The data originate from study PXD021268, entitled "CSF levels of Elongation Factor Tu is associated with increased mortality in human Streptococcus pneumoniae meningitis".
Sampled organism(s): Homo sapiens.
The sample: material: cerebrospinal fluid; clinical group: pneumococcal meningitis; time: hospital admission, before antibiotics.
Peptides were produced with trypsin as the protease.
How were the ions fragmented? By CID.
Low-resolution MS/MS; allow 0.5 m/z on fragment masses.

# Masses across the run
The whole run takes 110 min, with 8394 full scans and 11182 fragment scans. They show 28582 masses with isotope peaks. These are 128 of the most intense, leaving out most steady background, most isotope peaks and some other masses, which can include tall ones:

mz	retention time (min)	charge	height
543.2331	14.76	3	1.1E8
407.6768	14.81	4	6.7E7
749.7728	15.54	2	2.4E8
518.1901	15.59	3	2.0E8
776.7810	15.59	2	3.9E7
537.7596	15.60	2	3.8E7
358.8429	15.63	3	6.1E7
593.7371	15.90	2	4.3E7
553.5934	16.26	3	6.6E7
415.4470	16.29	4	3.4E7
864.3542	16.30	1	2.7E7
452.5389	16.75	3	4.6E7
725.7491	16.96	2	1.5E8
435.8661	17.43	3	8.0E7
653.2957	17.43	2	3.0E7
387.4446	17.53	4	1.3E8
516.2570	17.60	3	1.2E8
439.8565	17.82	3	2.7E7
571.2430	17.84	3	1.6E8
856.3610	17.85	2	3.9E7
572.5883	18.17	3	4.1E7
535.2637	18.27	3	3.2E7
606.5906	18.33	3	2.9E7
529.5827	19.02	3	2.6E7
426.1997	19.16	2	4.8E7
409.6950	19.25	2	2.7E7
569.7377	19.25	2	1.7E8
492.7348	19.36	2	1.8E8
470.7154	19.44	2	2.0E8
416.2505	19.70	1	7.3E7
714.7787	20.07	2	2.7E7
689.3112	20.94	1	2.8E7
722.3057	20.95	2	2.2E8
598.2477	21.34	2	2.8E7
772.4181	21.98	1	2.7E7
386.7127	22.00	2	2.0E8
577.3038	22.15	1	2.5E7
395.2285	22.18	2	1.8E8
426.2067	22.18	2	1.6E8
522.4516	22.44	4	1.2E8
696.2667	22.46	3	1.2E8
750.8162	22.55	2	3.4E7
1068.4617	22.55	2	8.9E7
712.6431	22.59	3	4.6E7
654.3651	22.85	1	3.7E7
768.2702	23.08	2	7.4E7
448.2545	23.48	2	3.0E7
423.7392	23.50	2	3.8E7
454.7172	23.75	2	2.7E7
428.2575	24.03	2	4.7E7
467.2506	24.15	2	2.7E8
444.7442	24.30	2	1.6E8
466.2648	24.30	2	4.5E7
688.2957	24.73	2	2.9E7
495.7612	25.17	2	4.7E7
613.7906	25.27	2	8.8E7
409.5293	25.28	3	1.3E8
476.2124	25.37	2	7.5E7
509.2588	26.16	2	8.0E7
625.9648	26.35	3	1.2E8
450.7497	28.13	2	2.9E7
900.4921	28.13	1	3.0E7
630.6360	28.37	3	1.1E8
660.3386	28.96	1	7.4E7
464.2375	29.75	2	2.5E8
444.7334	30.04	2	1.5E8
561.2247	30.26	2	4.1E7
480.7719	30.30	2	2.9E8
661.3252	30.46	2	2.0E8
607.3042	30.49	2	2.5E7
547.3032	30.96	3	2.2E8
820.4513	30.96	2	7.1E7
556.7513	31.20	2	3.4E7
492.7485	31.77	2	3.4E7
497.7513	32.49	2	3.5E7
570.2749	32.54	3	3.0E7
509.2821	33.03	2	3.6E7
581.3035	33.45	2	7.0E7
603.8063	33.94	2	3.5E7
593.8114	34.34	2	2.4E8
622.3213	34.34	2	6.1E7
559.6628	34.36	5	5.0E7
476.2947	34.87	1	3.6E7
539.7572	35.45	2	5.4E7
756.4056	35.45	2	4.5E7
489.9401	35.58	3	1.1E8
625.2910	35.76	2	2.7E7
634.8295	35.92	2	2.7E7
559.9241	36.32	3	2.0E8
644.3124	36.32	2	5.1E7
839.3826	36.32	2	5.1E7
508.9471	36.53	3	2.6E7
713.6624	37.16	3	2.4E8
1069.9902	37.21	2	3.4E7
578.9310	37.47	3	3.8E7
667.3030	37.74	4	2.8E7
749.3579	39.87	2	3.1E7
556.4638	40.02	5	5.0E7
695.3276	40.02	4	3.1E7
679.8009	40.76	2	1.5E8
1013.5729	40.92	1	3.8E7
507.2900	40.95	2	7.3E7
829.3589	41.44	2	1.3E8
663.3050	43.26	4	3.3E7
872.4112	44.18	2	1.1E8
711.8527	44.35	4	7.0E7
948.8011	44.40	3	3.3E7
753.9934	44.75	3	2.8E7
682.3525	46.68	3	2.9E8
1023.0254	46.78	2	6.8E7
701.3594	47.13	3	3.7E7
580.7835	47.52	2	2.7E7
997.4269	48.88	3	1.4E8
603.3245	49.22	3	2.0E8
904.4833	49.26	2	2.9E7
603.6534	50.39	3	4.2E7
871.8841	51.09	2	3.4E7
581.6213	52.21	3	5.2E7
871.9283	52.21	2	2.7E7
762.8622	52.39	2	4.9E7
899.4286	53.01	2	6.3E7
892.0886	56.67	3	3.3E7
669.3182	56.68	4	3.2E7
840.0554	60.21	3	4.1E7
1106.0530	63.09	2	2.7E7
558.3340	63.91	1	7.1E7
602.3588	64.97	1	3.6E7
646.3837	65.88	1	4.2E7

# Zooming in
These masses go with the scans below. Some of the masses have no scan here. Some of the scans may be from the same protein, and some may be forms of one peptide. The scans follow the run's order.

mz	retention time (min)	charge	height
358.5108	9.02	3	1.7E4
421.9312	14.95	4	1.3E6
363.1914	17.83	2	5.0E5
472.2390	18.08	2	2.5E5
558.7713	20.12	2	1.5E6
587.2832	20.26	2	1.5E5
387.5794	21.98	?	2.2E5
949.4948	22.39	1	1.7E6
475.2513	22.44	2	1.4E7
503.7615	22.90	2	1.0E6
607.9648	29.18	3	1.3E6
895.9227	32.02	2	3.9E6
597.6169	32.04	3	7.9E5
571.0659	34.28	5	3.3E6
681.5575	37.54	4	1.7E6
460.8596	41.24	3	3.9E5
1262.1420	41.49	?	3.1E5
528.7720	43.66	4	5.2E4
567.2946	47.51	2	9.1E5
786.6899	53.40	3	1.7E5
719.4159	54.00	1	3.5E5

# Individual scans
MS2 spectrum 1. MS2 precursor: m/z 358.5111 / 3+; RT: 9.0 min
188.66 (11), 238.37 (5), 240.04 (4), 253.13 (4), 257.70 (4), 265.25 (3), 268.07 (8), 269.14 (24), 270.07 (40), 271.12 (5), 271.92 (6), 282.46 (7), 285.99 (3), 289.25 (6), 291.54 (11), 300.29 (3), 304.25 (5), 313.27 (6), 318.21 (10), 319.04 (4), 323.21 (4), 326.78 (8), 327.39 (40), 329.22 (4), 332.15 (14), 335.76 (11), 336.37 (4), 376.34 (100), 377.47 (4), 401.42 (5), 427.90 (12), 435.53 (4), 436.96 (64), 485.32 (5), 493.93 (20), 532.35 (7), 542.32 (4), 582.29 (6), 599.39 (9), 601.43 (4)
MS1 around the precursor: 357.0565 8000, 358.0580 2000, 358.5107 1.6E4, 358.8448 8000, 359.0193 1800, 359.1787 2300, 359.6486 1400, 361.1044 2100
Ion assignments:
289.25,y_2 +NR
376.34,y_3 +S
188.66,y_3++
532.35,y_5 +GV
436.96,y_8++ +RPS
493.93,y_9++ +N
542.32,b_5
599.39,b_6 +G
300.29,b_6++
427.90,y_8-H2O++
377.47,y_3 iso1
Ranking: {"SNRPSGVSNR": "confident, 99%"}

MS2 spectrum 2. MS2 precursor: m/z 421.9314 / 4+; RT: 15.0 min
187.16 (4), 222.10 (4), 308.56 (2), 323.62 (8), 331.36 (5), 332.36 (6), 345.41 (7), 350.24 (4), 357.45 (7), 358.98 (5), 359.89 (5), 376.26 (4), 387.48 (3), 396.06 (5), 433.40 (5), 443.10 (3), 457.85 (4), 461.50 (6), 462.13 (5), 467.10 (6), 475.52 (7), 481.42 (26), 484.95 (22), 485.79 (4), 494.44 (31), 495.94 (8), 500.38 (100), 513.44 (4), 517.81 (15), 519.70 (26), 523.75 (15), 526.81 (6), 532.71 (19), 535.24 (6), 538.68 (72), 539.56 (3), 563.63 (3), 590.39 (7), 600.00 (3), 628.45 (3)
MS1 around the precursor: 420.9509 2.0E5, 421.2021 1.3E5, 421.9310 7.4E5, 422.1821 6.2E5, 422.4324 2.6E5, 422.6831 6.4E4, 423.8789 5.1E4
Ion assignments:
332.36,y_3 +GKK
461.50,y_4 +E
590.39,y_5 +E
484.95,y_8++ +C[Carbamidomethyl]FA
600.00,y_10++ +ET
481.42,y_12+++ +DK
519.70,y_13+++ +D
Ranking: {"[Carbamidomethyl]-ADDKETC[Carbamidomethyl]FAEEGKK": "unlikely, 30%", "ADDKE[Carbamidomethyl]TC[Carbamidomethyl]FAEEGKK": "unlikely, 15%", "ADD[Carbamidomethyl]KETC[Carbamidomethyl]FAEEGKK": "unlikely, 10%", "ADDK[Carbamidomethyl]ETC[Carbamidomethyl]FAEEGKK": "unlikely, 10%", "anything else": "unlikely, 35%"}

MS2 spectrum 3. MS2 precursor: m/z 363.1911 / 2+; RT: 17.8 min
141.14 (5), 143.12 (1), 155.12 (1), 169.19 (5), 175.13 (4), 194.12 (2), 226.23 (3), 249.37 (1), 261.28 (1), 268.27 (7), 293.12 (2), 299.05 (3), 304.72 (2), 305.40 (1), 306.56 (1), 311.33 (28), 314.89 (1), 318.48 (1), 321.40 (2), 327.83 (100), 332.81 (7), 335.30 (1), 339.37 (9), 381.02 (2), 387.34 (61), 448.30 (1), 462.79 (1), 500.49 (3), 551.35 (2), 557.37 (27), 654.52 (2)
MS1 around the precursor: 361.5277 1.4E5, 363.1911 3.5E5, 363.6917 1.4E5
Ion assignments:
175.13,y_1 +R
387.34,y_3 +PD
557.37,y_5 +AV
169.19,b_2 +PA
339.37,b_4 +AV
551.35,b_6 +PD
141.14,a_2
311.33,a_4
Ranking: {"PAAVPDR": "possible, 60%", "LPGAPDR": "unlikely, 30%"}

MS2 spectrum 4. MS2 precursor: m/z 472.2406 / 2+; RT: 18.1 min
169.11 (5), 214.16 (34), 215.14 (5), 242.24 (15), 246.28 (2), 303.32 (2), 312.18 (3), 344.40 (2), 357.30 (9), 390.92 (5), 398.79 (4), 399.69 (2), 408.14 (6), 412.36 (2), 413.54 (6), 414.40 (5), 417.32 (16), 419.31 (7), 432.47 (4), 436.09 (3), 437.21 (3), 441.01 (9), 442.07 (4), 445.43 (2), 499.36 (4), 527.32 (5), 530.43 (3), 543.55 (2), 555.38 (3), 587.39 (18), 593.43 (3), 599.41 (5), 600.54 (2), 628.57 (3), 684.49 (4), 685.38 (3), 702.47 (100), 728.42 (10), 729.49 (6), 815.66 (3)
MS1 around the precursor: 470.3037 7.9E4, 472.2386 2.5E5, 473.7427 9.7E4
Ion assignments:
303.32,y_2 +QR
417.32,y_3 +N
530.43,y_4 +I
587.39,y_5 +G
702.47,y_6 +D
815.66,y_7 +I
242.24,b_2 +[Carbamidomethyl]-AI
357.30,b_3 +D
527.32,b_5 +GI
684.49,y_6-H2O
214.16,a_2
499.36,a_5
Ranking: {"[Carbamidomethyl]-AIDGINQR": "probable, 85%", "anything else": "unlikely, 15%"}

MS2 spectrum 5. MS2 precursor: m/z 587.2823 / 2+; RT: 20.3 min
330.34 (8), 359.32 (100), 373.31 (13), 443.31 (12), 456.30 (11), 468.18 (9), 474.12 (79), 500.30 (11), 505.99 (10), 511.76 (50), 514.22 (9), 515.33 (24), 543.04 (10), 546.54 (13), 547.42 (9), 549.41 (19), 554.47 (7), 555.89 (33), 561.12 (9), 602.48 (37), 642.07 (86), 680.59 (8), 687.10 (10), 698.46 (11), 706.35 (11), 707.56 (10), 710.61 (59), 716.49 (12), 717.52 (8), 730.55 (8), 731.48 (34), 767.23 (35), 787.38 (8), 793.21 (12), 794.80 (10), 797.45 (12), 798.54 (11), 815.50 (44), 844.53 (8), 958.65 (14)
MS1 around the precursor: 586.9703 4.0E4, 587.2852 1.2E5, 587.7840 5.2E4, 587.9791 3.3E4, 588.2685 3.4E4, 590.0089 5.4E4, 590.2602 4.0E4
Ion assignments:
359.32,y_3 +ALR
602.48,y_5 +DQ
731.48,y_6 +E
844.53,y_7 +L
330.34,b_3 +[Carbamidomethyl]-GSQ
443.31,b_4 +L
815.50,b_7 +EDQ
554.47,b_5-H2O
797.45,b_7-H2O
787.38,a_7
Ranking: {"[Carbamidomethyl]-GSQLEDQALR": "unlikely, 35%", "anything else": "likely, 65%"}

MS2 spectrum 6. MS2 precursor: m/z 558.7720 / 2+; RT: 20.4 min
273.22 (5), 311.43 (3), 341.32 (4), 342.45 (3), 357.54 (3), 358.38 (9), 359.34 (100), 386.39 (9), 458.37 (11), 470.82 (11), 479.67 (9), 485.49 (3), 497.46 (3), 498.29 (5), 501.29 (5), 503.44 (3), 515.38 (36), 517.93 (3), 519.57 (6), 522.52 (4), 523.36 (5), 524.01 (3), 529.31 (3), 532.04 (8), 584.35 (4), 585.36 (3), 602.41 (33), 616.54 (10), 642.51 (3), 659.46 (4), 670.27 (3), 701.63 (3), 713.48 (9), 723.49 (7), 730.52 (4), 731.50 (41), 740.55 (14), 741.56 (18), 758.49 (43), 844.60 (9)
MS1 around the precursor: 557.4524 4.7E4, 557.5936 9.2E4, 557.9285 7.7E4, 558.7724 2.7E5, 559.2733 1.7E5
Ion assignments:
359.34,y_3 +ALR
602.41,y_5 +DQ
731.50,y_6 +E
844.60,y_7 +L
273.22,b_3 +GSQ
386.39,b_4 +L
515.38,b_5 +E
758.49,b_7 +DQ
341.32,y_3-H2O
584.35,y_5-H2O
713.48,y_6-H2O
497.46,b_5-H2O
498.29,b_5-NH3
740.55,b_7-H2O
741.56,b_7-NH3
358.38,a_4
Ranking: {"GSQLEDQALR": "probable, 90%"}

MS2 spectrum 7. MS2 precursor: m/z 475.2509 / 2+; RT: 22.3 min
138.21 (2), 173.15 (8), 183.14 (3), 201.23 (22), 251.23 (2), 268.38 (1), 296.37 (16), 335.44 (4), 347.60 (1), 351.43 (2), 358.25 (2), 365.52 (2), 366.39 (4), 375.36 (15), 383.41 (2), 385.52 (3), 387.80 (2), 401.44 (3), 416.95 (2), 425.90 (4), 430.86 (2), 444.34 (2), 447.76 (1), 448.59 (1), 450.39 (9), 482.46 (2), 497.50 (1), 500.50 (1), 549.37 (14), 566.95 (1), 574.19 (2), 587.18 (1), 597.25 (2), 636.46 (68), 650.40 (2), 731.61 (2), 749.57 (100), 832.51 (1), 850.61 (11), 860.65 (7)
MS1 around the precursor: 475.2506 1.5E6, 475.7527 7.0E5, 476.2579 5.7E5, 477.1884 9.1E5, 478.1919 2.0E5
Ion assignments:
335.44,y_3 +TSK
450.39,y_4 +D
549.37,y_5 +V
636.46,y_6 +S
749.57,y_7 +I
375.36,y_7++
850.61,y_8 +T
425.90,y_8++
201.23,b_2 +VT
401.44,b_4 +IS
731.61,y_7-H2O
366.39,y_7-H2O++
183.14,b_2-H2O
296.37,b_3-H2O
383.41,b_4-H2O
173.15,a_2
Ranking: {"VTISVDTSK": "confident, 99%"}

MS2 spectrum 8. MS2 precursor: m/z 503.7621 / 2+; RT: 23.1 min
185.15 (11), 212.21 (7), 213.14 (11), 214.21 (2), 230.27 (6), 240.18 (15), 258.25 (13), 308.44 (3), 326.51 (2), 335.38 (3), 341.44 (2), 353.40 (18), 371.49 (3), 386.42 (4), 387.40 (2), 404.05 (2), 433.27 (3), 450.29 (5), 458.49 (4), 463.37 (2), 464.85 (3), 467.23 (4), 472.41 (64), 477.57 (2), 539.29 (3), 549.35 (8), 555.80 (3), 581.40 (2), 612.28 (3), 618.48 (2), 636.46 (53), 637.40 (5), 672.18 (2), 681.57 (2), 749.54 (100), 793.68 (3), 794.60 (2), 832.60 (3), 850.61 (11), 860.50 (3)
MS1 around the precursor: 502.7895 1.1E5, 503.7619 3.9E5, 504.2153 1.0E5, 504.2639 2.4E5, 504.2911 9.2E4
Against scan 7, the neutral mass is about 57.02 Da heavier. The peaks in common include that scan's y_3, y_4, y_5, y_6, y_7 and y_8. Moved by the same mass: that scan's b_2 to 258.25, b_4 to 458.49.
Ion assignments:
335.38,y_3 +TSK
450.29,y_4 +D
549.35,y_5 +V
636.46,y_6 +S
749.54,y_7 +I
850.61,y_8 +T
258.25,b_2 +[Carbamidomethyl]-VT
371.49,b_3 +I
458.49,b_4 +S
860.50,b_8
433.27,y_4-NH3
618.48,y_6-H2O
240.18,b_2-H2O
353.40,b_3-H2O
230.27,a_2
637.40,y_6 iso1
Ranking: {"[Carbamidomethyl]-VTISVDTSK": "likely, 80%", "anything else": "unlikely, 20%"}

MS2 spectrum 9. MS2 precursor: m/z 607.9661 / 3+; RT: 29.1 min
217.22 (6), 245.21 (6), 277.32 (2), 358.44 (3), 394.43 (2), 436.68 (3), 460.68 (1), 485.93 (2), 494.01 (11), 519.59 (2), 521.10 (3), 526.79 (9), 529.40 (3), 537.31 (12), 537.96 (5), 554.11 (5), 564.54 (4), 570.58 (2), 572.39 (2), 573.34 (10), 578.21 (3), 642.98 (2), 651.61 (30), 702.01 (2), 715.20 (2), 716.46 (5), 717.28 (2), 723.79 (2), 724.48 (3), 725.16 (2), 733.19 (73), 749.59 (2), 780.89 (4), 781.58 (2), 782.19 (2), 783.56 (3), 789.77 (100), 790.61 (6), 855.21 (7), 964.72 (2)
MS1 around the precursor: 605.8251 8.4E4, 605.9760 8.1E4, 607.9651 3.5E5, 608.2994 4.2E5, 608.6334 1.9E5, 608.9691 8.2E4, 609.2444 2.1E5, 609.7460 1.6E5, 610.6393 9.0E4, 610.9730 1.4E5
Ion assignments:
716.46,y_7
436.68,y_8++ +R
494.01,y_9++ +N
537.31,y_10++ +S
651.61,y_12++ +EV
733.19,y_13++ +Y
789.77,y_14++ +I
526.79,y_14+++
855.21,y_15++ +M
570.58,y_15+++
245.21,b_2 +LM
749.59,b_6
554.11,b_9++ +SNR
217.22,a_2
717.28,y_7 iso1
Ranking: {"LMIYEVSNRPSGVSNR": "confident, 99%"}

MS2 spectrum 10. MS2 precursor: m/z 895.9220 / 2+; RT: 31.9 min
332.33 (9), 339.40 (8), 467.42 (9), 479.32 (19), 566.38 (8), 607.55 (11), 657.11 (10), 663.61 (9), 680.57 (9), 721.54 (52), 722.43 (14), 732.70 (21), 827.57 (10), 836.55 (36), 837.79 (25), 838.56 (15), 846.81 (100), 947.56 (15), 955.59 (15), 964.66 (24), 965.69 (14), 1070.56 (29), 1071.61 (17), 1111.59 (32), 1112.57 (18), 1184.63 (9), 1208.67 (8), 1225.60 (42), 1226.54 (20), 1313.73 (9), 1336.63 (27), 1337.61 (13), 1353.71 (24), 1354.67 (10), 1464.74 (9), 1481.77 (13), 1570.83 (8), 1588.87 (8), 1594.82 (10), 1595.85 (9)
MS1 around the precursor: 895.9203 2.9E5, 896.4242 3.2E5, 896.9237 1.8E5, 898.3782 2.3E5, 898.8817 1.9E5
Ion assignments:
332.33,y_3 +QGK
479.32,y_4 +F
607.55,y_5 +Q
721.54,y_6 +N
836.55,y_7 +D
964.66,y_8 +Q
1111.59,y_9 +F
1225.60,y_10 +N
1353.71,y_11 +Q
1481.77,y_12 +Q
1594.82,y_13 +L
846.81,y_14++ +P
566.38,b_5
680.57,b_6 +N
827.57,b_7 +F
955.59,b_8 +Q
1070.56,b_9 +D
1184.63,b_10 +N
947.56,y_8-NH3
1208.67,y_10-NH3
1336.63,y_11-NH3
1464.74,y_12-NH3
1570.83,b_13-NH3
722.43,y_6 iso1
965.69,y_8 iso1
1071.61,b_9 iso1
1112.57,y_9 iso1
1226.54,y_10 iso1
1337.61,y_11-NH3 iso1
1354.67,y_11 iso1
1595.85,y_13 iso1
Ranking: {"VPLQQNFQDNQFQGK": "confident, 99%"}

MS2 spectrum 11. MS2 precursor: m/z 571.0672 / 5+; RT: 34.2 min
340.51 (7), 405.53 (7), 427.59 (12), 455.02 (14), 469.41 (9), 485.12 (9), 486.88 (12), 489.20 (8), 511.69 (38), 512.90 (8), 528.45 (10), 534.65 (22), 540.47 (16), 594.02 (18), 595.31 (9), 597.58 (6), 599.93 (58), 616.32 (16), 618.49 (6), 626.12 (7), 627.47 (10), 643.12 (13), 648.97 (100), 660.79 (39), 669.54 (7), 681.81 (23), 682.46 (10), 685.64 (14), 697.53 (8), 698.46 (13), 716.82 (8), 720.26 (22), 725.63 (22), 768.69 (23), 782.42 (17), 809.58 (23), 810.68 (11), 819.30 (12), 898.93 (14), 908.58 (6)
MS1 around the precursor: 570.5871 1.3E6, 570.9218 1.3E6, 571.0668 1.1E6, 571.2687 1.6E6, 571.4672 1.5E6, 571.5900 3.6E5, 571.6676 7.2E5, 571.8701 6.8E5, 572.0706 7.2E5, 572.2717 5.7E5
Ion assignments:
489.20,y_11+++
768.69,y_12++ +A
819.30,y_13++ +T
898.93,y_14++ +C[Carbamidomethyl]
599.93,y_14+++
648.97,y_15+++ +M[Oxidation]
681.81,y_16+++ +V
720.26,y_17+++ +D
595.31,b_5
809.58,b_7 +VD
405.53,b_7++
908.58,b_8 +V
455.02,b_8++
528.45,b_9++ +M[Oxidation]
618.49,y_5-H2O
810.68,b_7 iso1
Ranking: {"LVRPEVDVM[Oxidation]C[Carbamidomethyl]TAFH[Carbamidomethyl]DNEETFLKK": "unlikely, 15%", "LVRPEVDVM[Oxidation]C[Carbamidomethyl]TAFHDNEE[Carbamidomethyl]TFLKK": "unlikely, 5%", "LVRPEVDVM[Oxidation]C[Carbamidomethyl]TAFHDNE[Carbamidomethyl]ETFLKK": "unlikely, 5%", "anything else": "likely, 75%"}

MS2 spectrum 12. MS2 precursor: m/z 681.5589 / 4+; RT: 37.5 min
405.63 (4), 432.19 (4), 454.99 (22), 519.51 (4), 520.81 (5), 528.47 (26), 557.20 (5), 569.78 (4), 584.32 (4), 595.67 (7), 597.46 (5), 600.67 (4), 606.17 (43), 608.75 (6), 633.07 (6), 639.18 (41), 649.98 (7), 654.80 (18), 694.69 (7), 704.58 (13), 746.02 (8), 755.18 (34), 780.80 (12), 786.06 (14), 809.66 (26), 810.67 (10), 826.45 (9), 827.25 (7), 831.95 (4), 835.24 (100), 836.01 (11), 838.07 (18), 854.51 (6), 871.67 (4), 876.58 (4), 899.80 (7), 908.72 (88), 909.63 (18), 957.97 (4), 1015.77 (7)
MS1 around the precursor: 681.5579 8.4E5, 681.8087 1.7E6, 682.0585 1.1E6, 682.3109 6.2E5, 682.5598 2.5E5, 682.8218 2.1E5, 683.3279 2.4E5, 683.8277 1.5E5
Ion assignments:
704.58,y_11++
755.18,y_12++ +T
835.24,y_13++ +C[Carbamidomethyl]
606.17,y_14+++ +M[Oxidation]
639.18,y_15+++ +V
1015.77,y_16++ +D
786.06,y_19+++ +PEV
838.07,y_20+++ +R
809.66,b_7
405.63,b_7++
454.99,b_8++ +V
528.47,b_9++ +M[Oxidation]
746.02,y_12-H2O++
908.72,b_8 or y_14++
810.67,b_7 iso1
Ranking: {"LVRPEVDVM[Oxidation]C[Carbamidomethyl]TAFH[Carbamidomethyl]DNEETFLK": "unlikely, 30%", "LVRPEVDVM[Oxidation]C[Carbamidomethyl]TAFHDNE[Carbamidomethyl]ETFLK": "unlikely, 15%", "LVRPEVDVM[Oxidation]C[Carbamidomethyl]TAFHDNEE[Carbamidomethyl]TFLK": "unlikely, 15%", "LVRPEVDVM[Oxidation]C[Carbamidomethyl]TAFHD[Carbamidomethyl]NEETFLK": "unlikely, 10%", "anything else": "unlikely, 30%"}

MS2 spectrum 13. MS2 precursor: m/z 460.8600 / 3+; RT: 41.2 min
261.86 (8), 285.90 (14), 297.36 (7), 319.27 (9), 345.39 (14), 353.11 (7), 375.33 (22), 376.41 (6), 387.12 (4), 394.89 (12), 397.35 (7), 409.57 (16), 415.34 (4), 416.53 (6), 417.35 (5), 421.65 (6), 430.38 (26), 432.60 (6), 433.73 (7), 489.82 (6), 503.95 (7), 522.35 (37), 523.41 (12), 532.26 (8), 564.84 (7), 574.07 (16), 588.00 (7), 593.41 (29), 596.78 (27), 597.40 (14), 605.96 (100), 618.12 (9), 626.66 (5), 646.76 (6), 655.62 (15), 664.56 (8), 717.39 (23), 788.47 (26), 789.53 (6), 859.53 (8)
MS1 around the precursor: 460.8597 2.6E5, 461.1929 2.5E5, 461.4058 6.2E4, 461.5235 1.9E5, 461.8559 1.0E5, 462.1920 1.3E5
Ion assignments:
375.33,y_3 +VEK
522.35,y_4 +F
261.86,y_4++
593.41,y_5 +A
297.36,y_5++
664.56,y_6 +A
605.96,y_10++
655.62,y_11++ +V
285.90,b_5++
717.39,b_6 +F
788.47,b_7 +A
394.89,b_7++
859.53,b_8 +A
430.38,b_8++
503.95,b_9++ +F
618.12,b_11++ +VE
376.41,y_3 iso1
523.41,y_4 iso1
789.53,b_7 iso1
Ranking: {"AVMDDFAAFVEK plus a potassium ion in place of a proton (+37.956 Da), site not determined": "probable, 90%"}

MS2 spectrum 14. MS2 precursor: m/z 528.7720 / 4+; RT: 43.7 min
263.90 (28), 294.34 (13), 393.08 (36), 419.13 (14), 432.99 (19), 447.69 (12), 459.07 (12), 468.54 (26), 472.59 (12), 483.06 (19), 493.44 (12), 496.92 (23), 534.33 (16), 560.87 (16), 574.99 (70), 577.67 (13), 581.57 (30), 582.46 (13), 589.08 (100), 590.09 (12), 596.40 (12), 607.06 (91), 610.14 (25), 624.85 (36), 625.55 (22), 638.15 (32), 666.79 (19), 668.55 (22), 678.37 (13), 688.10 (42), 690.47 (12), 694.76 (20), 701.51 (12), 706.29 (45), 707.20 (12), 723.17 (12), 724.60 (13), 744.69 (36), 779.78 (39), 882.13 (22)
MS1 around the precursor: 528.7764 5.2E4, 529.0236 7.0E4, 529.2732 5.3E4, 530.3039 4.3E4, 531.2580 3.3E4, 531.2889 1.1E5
Ion assignments:
668.55,y_5
589.08,y_9++
624.85,y_10++ +A
706.29,y_11++ +Y
779.78,y_12++ +F
574.99,y_13+++ +Y
607.06,y_14+++ +P
294.34,b_2 +RH
701.51,b_5 +PYF
432.99,b_6++ +Y
468.54,b_7++ +A
610.14,b_9++ +PE[Carbamidomethyl]
666.79,b_10++ +L
723.17,b_11++ +L
Ranking: {"RHPYFYAPE[Carbamidomethyl]LLFFAKR": "likely, 65%", "anything else": "unlikely, 35%"}

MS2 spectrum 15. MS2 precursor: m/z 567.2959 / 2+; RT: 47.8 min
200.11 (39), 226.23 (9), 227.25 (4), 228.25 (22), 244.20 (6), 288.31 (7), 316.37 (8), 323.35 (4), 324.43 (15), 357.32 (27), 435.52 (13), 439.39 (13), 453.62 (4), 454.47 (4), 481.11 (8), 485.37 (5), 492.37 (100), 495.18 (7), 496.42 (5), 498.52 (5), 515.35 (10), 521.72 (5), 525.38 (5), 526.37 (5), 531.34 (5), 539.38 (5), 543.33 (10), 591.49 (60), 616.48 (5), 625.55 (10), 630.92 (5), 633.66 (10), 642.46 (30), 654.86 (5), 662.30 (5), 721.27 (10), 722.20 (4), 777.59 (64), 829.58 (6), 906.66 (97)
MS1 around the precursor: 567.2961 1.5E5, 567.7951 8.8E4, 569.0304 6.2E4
Ion assignments:
288.31,y_2 +IR
435.52,y_3 +F
492.37,y_4 +G
591.49,y_5 +V
777.59,y_6 +W
906.66,y_7 +E
228.25,b_2 +[Carbamidomethyl]-GL
357.32,b_3 +E
543.33,b_4 +W
642.46,b_5 +V
525.38,b_4-H2O
526.37,b_4-NH3
200.11,a_2
515.35,a_4
Ranking: {"[Carbamidomethyl]-GLEWVGFIR": "possible, 55%", "anything else": "possible, 45%"}

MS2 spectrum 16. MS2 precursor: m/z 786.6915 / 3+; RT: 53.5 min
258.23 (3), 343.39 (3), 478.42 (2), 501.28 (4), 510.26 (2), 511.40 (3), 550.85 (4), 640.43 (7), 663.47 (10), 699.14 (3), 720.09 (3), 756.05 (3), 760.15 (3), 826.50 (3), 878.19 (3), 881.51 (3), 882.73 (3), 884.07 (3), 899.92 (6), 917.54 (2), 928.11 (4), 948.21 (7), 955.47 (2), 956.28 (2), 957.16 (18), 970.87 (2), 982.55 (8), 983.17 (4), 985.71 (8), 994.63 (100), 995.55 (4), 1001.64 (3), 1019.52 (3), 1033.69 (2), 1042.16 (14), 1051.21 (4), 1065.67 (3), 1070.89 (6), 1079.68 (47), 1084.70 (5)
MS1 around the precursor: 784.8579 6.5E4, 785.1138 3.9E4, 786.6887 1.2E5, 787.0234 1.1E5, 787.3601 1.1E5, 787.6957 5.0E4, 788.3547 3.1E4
Ion assignments:
955.47,y_8
881.51,y_15++
994.63,y_17++ +PE
1051.21,y_18++ +L
1079.68,y_19++ +G
258.23,b_3 +SLG
884.07,b_16++
948.21,b_17++ +Q
1084.70,b_19++ +C[Carbamidomethyl]I
985.71,y_17-H2O++
1042.16,y_18-H2O++
Ranking: {"SLGLPENHIVFPVPIDQC[Carbamidomethyl]IDG + a calcium ion in place of two protons (+37.947 Da) (site open)": "possible, 40%", "anything else": "possible, 60%"}

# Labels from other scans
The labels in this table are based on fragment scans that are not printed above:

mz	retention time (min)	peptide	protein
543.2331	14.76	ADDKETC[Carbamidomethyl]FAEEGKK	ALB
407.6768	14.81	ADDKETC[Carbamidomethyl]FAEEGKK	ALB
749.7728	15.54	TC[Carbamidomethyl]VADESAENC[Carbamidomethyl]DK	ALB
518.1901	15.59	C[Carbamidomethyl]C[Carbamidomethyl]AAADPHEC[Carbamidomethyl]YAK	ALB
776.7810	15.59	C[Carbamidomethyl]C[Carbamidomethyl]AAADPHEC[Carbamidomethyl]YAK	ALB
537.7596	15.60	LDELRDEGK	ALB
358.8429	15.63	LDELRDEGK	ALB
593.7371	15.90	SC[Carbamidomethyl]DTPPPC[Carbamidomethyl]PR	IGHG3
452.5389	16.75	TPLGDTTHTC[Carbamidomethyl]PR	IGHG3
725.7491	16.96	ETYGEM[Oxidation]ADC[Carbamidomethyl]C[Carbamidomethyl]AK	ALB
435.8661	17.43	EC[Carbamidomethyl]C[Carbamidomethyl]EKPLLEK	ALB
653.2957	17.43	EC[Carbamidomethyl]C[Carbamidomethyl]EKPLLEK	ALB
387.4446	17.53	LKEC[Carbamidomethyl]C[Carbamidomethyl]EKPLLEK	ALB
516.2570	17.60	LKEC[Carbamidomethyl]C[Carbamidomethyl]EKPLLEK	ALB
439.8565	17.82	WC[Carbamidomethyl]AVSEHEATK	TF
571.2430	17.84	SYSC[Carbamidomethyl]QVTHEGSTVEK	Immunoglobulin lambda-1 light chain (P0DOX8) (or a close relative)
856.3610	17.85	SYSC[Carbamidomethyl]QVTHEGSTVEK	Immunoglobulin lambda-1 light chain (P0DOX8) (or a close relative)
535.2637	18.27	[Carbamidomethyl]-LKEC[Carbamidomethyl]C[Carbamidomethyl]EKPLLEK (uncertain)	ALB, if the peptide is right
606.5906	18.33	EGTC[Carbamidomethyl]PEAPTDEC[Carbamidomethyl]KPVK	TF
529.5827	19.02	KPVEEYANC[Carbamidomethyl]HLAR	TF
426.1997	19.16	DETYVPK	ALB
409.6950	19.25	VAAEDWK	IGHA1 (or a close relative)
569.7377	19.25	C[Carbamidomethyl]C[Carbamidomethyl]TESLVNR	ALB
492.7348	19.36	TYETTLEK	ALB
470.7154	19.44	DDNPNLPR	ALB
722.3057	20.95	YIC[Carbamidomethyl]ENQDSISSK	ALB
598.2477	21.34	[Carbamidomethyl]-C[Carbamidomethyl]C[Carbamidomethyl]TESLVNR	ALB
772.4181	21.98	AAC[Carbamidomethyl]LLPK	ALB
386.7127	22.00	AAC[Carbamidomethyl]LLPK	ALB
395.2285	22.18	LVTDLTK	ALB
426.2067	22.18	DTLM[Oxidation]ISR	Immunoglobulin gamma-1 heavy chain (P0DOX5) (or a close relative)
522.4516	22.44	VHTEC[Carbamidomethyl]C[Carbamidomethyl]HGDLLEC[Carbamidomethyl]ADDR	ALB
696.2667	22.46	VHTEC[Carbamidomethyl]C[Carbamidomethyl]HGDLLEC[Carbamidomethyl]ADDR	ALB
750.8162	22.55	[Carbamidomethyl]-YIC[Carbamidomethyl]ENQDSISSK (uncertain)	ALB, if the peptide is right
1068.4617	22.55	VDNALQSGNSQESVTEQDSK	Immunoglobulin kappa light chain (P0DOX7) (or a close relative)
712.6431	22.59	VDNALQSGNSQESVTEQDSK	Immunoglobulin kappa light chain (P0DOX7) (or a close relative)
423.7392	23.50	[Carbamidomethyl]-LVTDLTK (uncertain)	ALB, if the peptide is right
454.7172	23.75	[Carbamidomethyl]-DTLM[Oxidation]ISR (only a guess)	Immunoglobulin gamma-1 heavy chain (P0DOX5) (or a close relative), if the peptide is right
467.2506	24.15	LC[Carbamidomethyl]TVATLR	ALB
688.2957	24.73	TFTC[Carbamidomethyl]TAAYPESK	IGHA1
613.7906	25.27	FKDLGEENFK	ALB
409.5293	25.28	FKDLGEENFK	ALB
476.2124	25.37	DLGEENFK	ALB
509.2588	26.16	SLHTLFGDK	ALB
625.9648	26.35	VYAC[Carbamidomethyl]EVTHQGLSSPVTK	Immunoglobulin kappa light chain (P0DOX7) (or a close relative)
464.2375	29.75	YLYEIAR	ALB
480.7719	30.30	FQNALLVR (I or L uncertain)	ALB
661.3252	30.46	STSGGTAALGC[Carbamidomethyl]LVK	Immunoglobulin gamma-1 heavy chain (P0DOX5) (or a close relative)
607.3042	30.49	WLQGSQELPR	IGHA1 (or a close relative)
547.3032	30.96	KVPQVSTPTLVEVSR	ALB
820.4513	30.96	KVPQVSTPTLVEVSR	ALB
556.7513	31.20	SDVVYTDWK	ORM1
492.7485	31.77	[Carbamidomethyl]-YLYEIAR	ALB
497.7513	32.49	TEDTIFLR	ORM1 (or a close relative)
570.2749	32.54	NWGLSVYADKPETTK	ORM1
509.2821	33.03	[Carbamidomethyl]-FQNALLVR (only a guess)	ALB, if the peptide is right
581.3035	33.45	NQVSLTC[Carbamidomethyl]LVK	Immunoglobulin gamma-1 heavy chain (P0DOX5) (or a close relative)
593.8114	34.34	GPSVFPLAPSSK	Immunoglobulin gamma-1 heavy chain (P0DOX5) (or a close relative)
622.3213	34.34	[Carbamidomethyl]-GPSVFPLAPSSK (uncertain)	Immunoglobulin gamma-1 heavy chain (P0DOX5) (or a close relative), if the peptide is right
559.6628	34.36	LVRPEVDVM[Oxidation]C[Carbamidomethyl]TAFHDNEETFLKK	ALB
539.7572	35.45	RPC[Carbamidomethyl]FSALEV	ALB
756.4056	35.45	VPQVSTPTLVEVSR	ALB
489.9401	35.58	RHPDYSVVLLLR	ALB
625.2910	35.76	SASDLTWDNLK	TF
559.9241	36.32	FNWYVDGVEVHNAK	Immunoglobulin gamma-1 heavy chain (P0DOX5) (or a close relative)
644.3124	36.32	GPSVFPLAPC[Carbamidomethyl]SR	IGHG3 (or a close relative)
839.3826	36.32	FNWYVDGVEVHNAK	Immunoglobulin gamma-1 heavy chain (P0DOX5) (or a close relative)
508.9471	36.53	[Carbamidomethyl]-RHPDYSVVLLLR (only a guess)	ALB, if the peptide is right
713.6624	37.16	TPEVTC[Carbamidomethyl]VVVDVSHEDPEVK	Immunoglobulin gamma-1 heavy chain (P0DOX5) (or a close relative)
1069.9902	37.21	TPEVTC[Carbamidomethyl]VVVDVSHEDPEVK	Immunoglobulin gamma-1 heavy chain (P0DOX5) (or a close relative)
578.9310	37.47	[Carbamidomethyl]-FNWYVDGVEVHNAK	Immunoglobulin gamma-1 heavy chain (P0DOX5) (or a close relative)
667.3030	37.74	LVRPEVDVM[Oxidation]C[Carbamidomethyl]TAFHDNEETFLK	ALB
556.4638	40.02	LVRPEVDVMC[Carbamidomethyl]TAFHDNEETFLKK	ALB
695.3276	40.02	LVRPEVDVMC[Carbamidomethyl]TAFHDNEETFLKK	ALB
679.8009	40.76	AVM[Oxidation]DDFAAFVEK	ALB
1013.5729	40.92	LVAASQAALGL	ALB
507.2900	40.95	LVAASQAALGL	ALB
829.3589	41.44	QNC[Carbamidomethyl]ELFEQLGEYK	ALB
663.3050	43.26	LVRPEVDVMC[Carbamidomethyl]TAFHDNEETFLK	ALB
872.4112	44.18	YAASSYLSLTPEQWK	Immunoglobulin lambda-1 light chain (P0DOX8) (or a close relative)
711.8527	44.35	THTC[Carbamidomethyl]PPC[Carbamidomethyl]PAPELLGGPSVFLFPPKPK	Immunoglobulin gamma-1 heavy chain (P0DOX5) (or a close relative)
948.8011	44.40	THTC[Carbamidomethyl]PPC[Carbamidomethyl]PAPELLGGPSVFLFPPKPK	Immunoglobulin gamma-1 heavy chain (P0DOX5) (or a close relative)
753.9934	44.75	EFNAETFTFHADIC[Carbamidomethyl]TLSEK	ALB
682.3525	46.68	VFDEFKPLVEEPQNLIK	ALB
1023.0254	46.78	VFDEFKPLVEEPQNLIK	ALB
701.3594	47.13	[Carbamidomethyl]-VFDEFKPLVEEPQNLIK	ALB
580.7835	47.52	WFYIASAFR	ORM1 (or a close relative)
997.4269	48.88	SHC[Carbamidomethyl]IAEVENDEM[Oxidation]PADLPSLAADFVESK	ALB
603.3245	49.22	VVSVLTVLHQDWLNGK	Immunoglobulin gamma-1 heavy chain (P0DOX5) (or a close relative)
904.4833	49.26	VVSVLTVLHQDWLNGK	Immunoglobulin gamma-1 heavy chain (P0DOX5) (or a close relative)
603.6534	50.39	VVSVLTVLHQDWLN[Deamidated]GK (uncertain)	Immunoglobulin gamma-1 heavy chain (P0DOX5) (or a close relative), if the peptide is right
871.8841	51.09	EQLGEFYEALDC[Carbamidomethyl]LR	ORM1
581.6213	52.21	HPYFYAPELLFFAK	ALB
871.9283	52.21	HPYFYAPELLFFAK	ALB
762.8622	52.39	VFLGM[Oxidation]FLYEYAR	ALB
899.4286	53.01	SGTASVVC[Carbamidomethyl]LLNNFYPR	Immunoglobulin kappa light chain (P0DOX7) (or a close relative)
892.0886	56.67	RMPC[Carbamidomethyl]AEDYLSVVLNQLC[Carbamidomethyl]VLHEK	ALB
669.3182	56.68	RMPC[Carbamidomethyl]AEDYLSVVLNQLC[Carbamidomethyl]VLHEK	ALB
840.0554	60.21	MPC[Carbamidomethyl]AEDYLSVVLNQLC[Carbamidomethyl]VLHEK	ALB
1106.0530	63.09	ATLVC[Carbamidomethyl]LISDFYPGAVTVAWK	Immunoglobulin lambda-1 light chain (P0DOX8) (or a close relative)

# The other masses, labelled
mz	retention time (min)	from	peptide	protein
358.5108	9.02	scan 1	SNRPSGVSNR	IGLV2-14
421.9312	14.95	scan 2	[Carbamidomethyl]-ADDKETC[Carbamidomethyl]FAEEGKK (only a guess)	ALB, if the peptide is right
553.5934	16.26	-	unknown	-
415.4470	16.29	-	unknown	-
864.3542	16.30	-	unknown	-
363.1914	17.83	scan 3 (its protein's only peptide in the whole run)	PAAVPDR (uncertain)	ZFHX3, if the peptide is right (rests on one peptide)
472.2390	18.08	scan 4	[Carbamidomethyl]-AIDGINQR	CAMP
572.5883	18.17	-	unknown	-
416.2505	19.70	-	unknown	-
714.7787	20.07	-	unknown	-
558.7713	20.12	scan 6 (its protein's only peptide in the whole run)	GSQLEDQALR	ZSWIM9 (rests on one peptide)
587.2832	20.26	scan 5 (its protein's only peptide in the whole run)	[Carbamidomethyl]-GSQLEDQALR (only a guess)	ZSWIM9, if the peptide is right (rests on one peptide)
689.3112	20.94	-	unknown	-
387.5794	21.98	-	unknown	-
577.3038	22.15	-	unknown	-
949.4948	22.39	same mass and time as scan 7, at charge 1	VTISVDTSK	IGHV4-34 (or a close relative)
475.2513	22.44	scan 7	VTISVDTSK	IGHV4-34 (or a close relative)
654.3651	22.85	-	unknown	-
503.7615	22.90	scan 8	[Carbamidomethyl]-VTISVDTSK (uncertain)	IGHV4-34 (or a close relative), if the peptide is right
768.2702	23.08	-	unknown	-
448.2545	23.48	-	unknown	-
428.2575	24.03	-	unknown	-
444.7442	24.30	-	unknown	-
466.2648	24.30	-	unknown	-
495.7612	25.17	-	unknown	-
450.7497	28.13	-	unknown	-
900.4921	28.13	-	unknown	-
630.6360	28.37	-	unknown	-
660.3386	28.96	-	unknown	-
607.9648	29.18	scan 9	LMIYEVSNRPSGVSNR	IGLV2-14
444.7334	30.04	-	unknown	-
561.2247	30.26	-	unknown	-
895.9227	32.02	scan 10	VPLQQNFQDNQFQGK	LCN2
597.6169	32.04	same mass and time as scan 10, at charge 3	VPLQQNFQDNQFQGK	LCN2
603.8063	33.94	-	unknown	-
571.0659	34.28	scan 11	LVRPEVDVM[Oxidation]C[Carbamidomethyl]TAFH[Carbamidomethyl]DNEETFLKK (only a guess)	ALB, if the peptide is right
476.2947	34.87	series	probably a PEG-type polymer or detergent, one of a series 44.026 Da apart in neutral mass	-
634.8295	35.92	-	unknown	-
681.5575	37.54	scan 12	LVRPEVDVM[Oxidation]C[Carbamidomethyl]TAFH[Carbamidomethyl]DNEETFLK (only a guess)	ALB, if the peptide is right
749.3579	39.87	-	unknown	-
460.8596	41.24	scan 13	AVMDDFAAFVEK and a potassium ion in place of a proton (+37.956 Da), position not fixed by the fragments	ALB
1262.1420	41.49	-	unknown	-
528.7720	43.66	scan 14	RHPYFYAPE[Carbamidomethyl]LLFFAKR (uncertain)	ALB, if the peptide is right
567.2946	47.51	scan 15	[Carbamidomethyl]-GLEWVGFIR (uncertain)	IGHV3-49, if the peptide is right
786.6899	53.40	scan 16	SLGLPENHIVFPVPIDQC[Carbamidomethyl]IDG + a calcium ion in place of two protons (+37.947 Da) (site open) (only a guess)	LCN2, if the peptide is right
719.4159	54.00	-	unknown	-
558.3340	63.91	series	probably a PEG-type polymer or detergent, one of a series 44.026 Da apart in neutral mass	-
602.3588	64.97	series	probably a PEG-type polymer or detergent, one of a series 44.026 Da apart in neutral mass	-
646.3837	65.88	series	probably a PEG-type polymer or detergent, one of a series 44.026 Da apart in neutral mass	-

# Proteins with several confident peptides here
- Scans 1 and 9: 2 peptides of Immunoglobulin lambda variable 2-14 (IGLV2-14, P01704). These scans cover residues 67-82 of its 120 residues.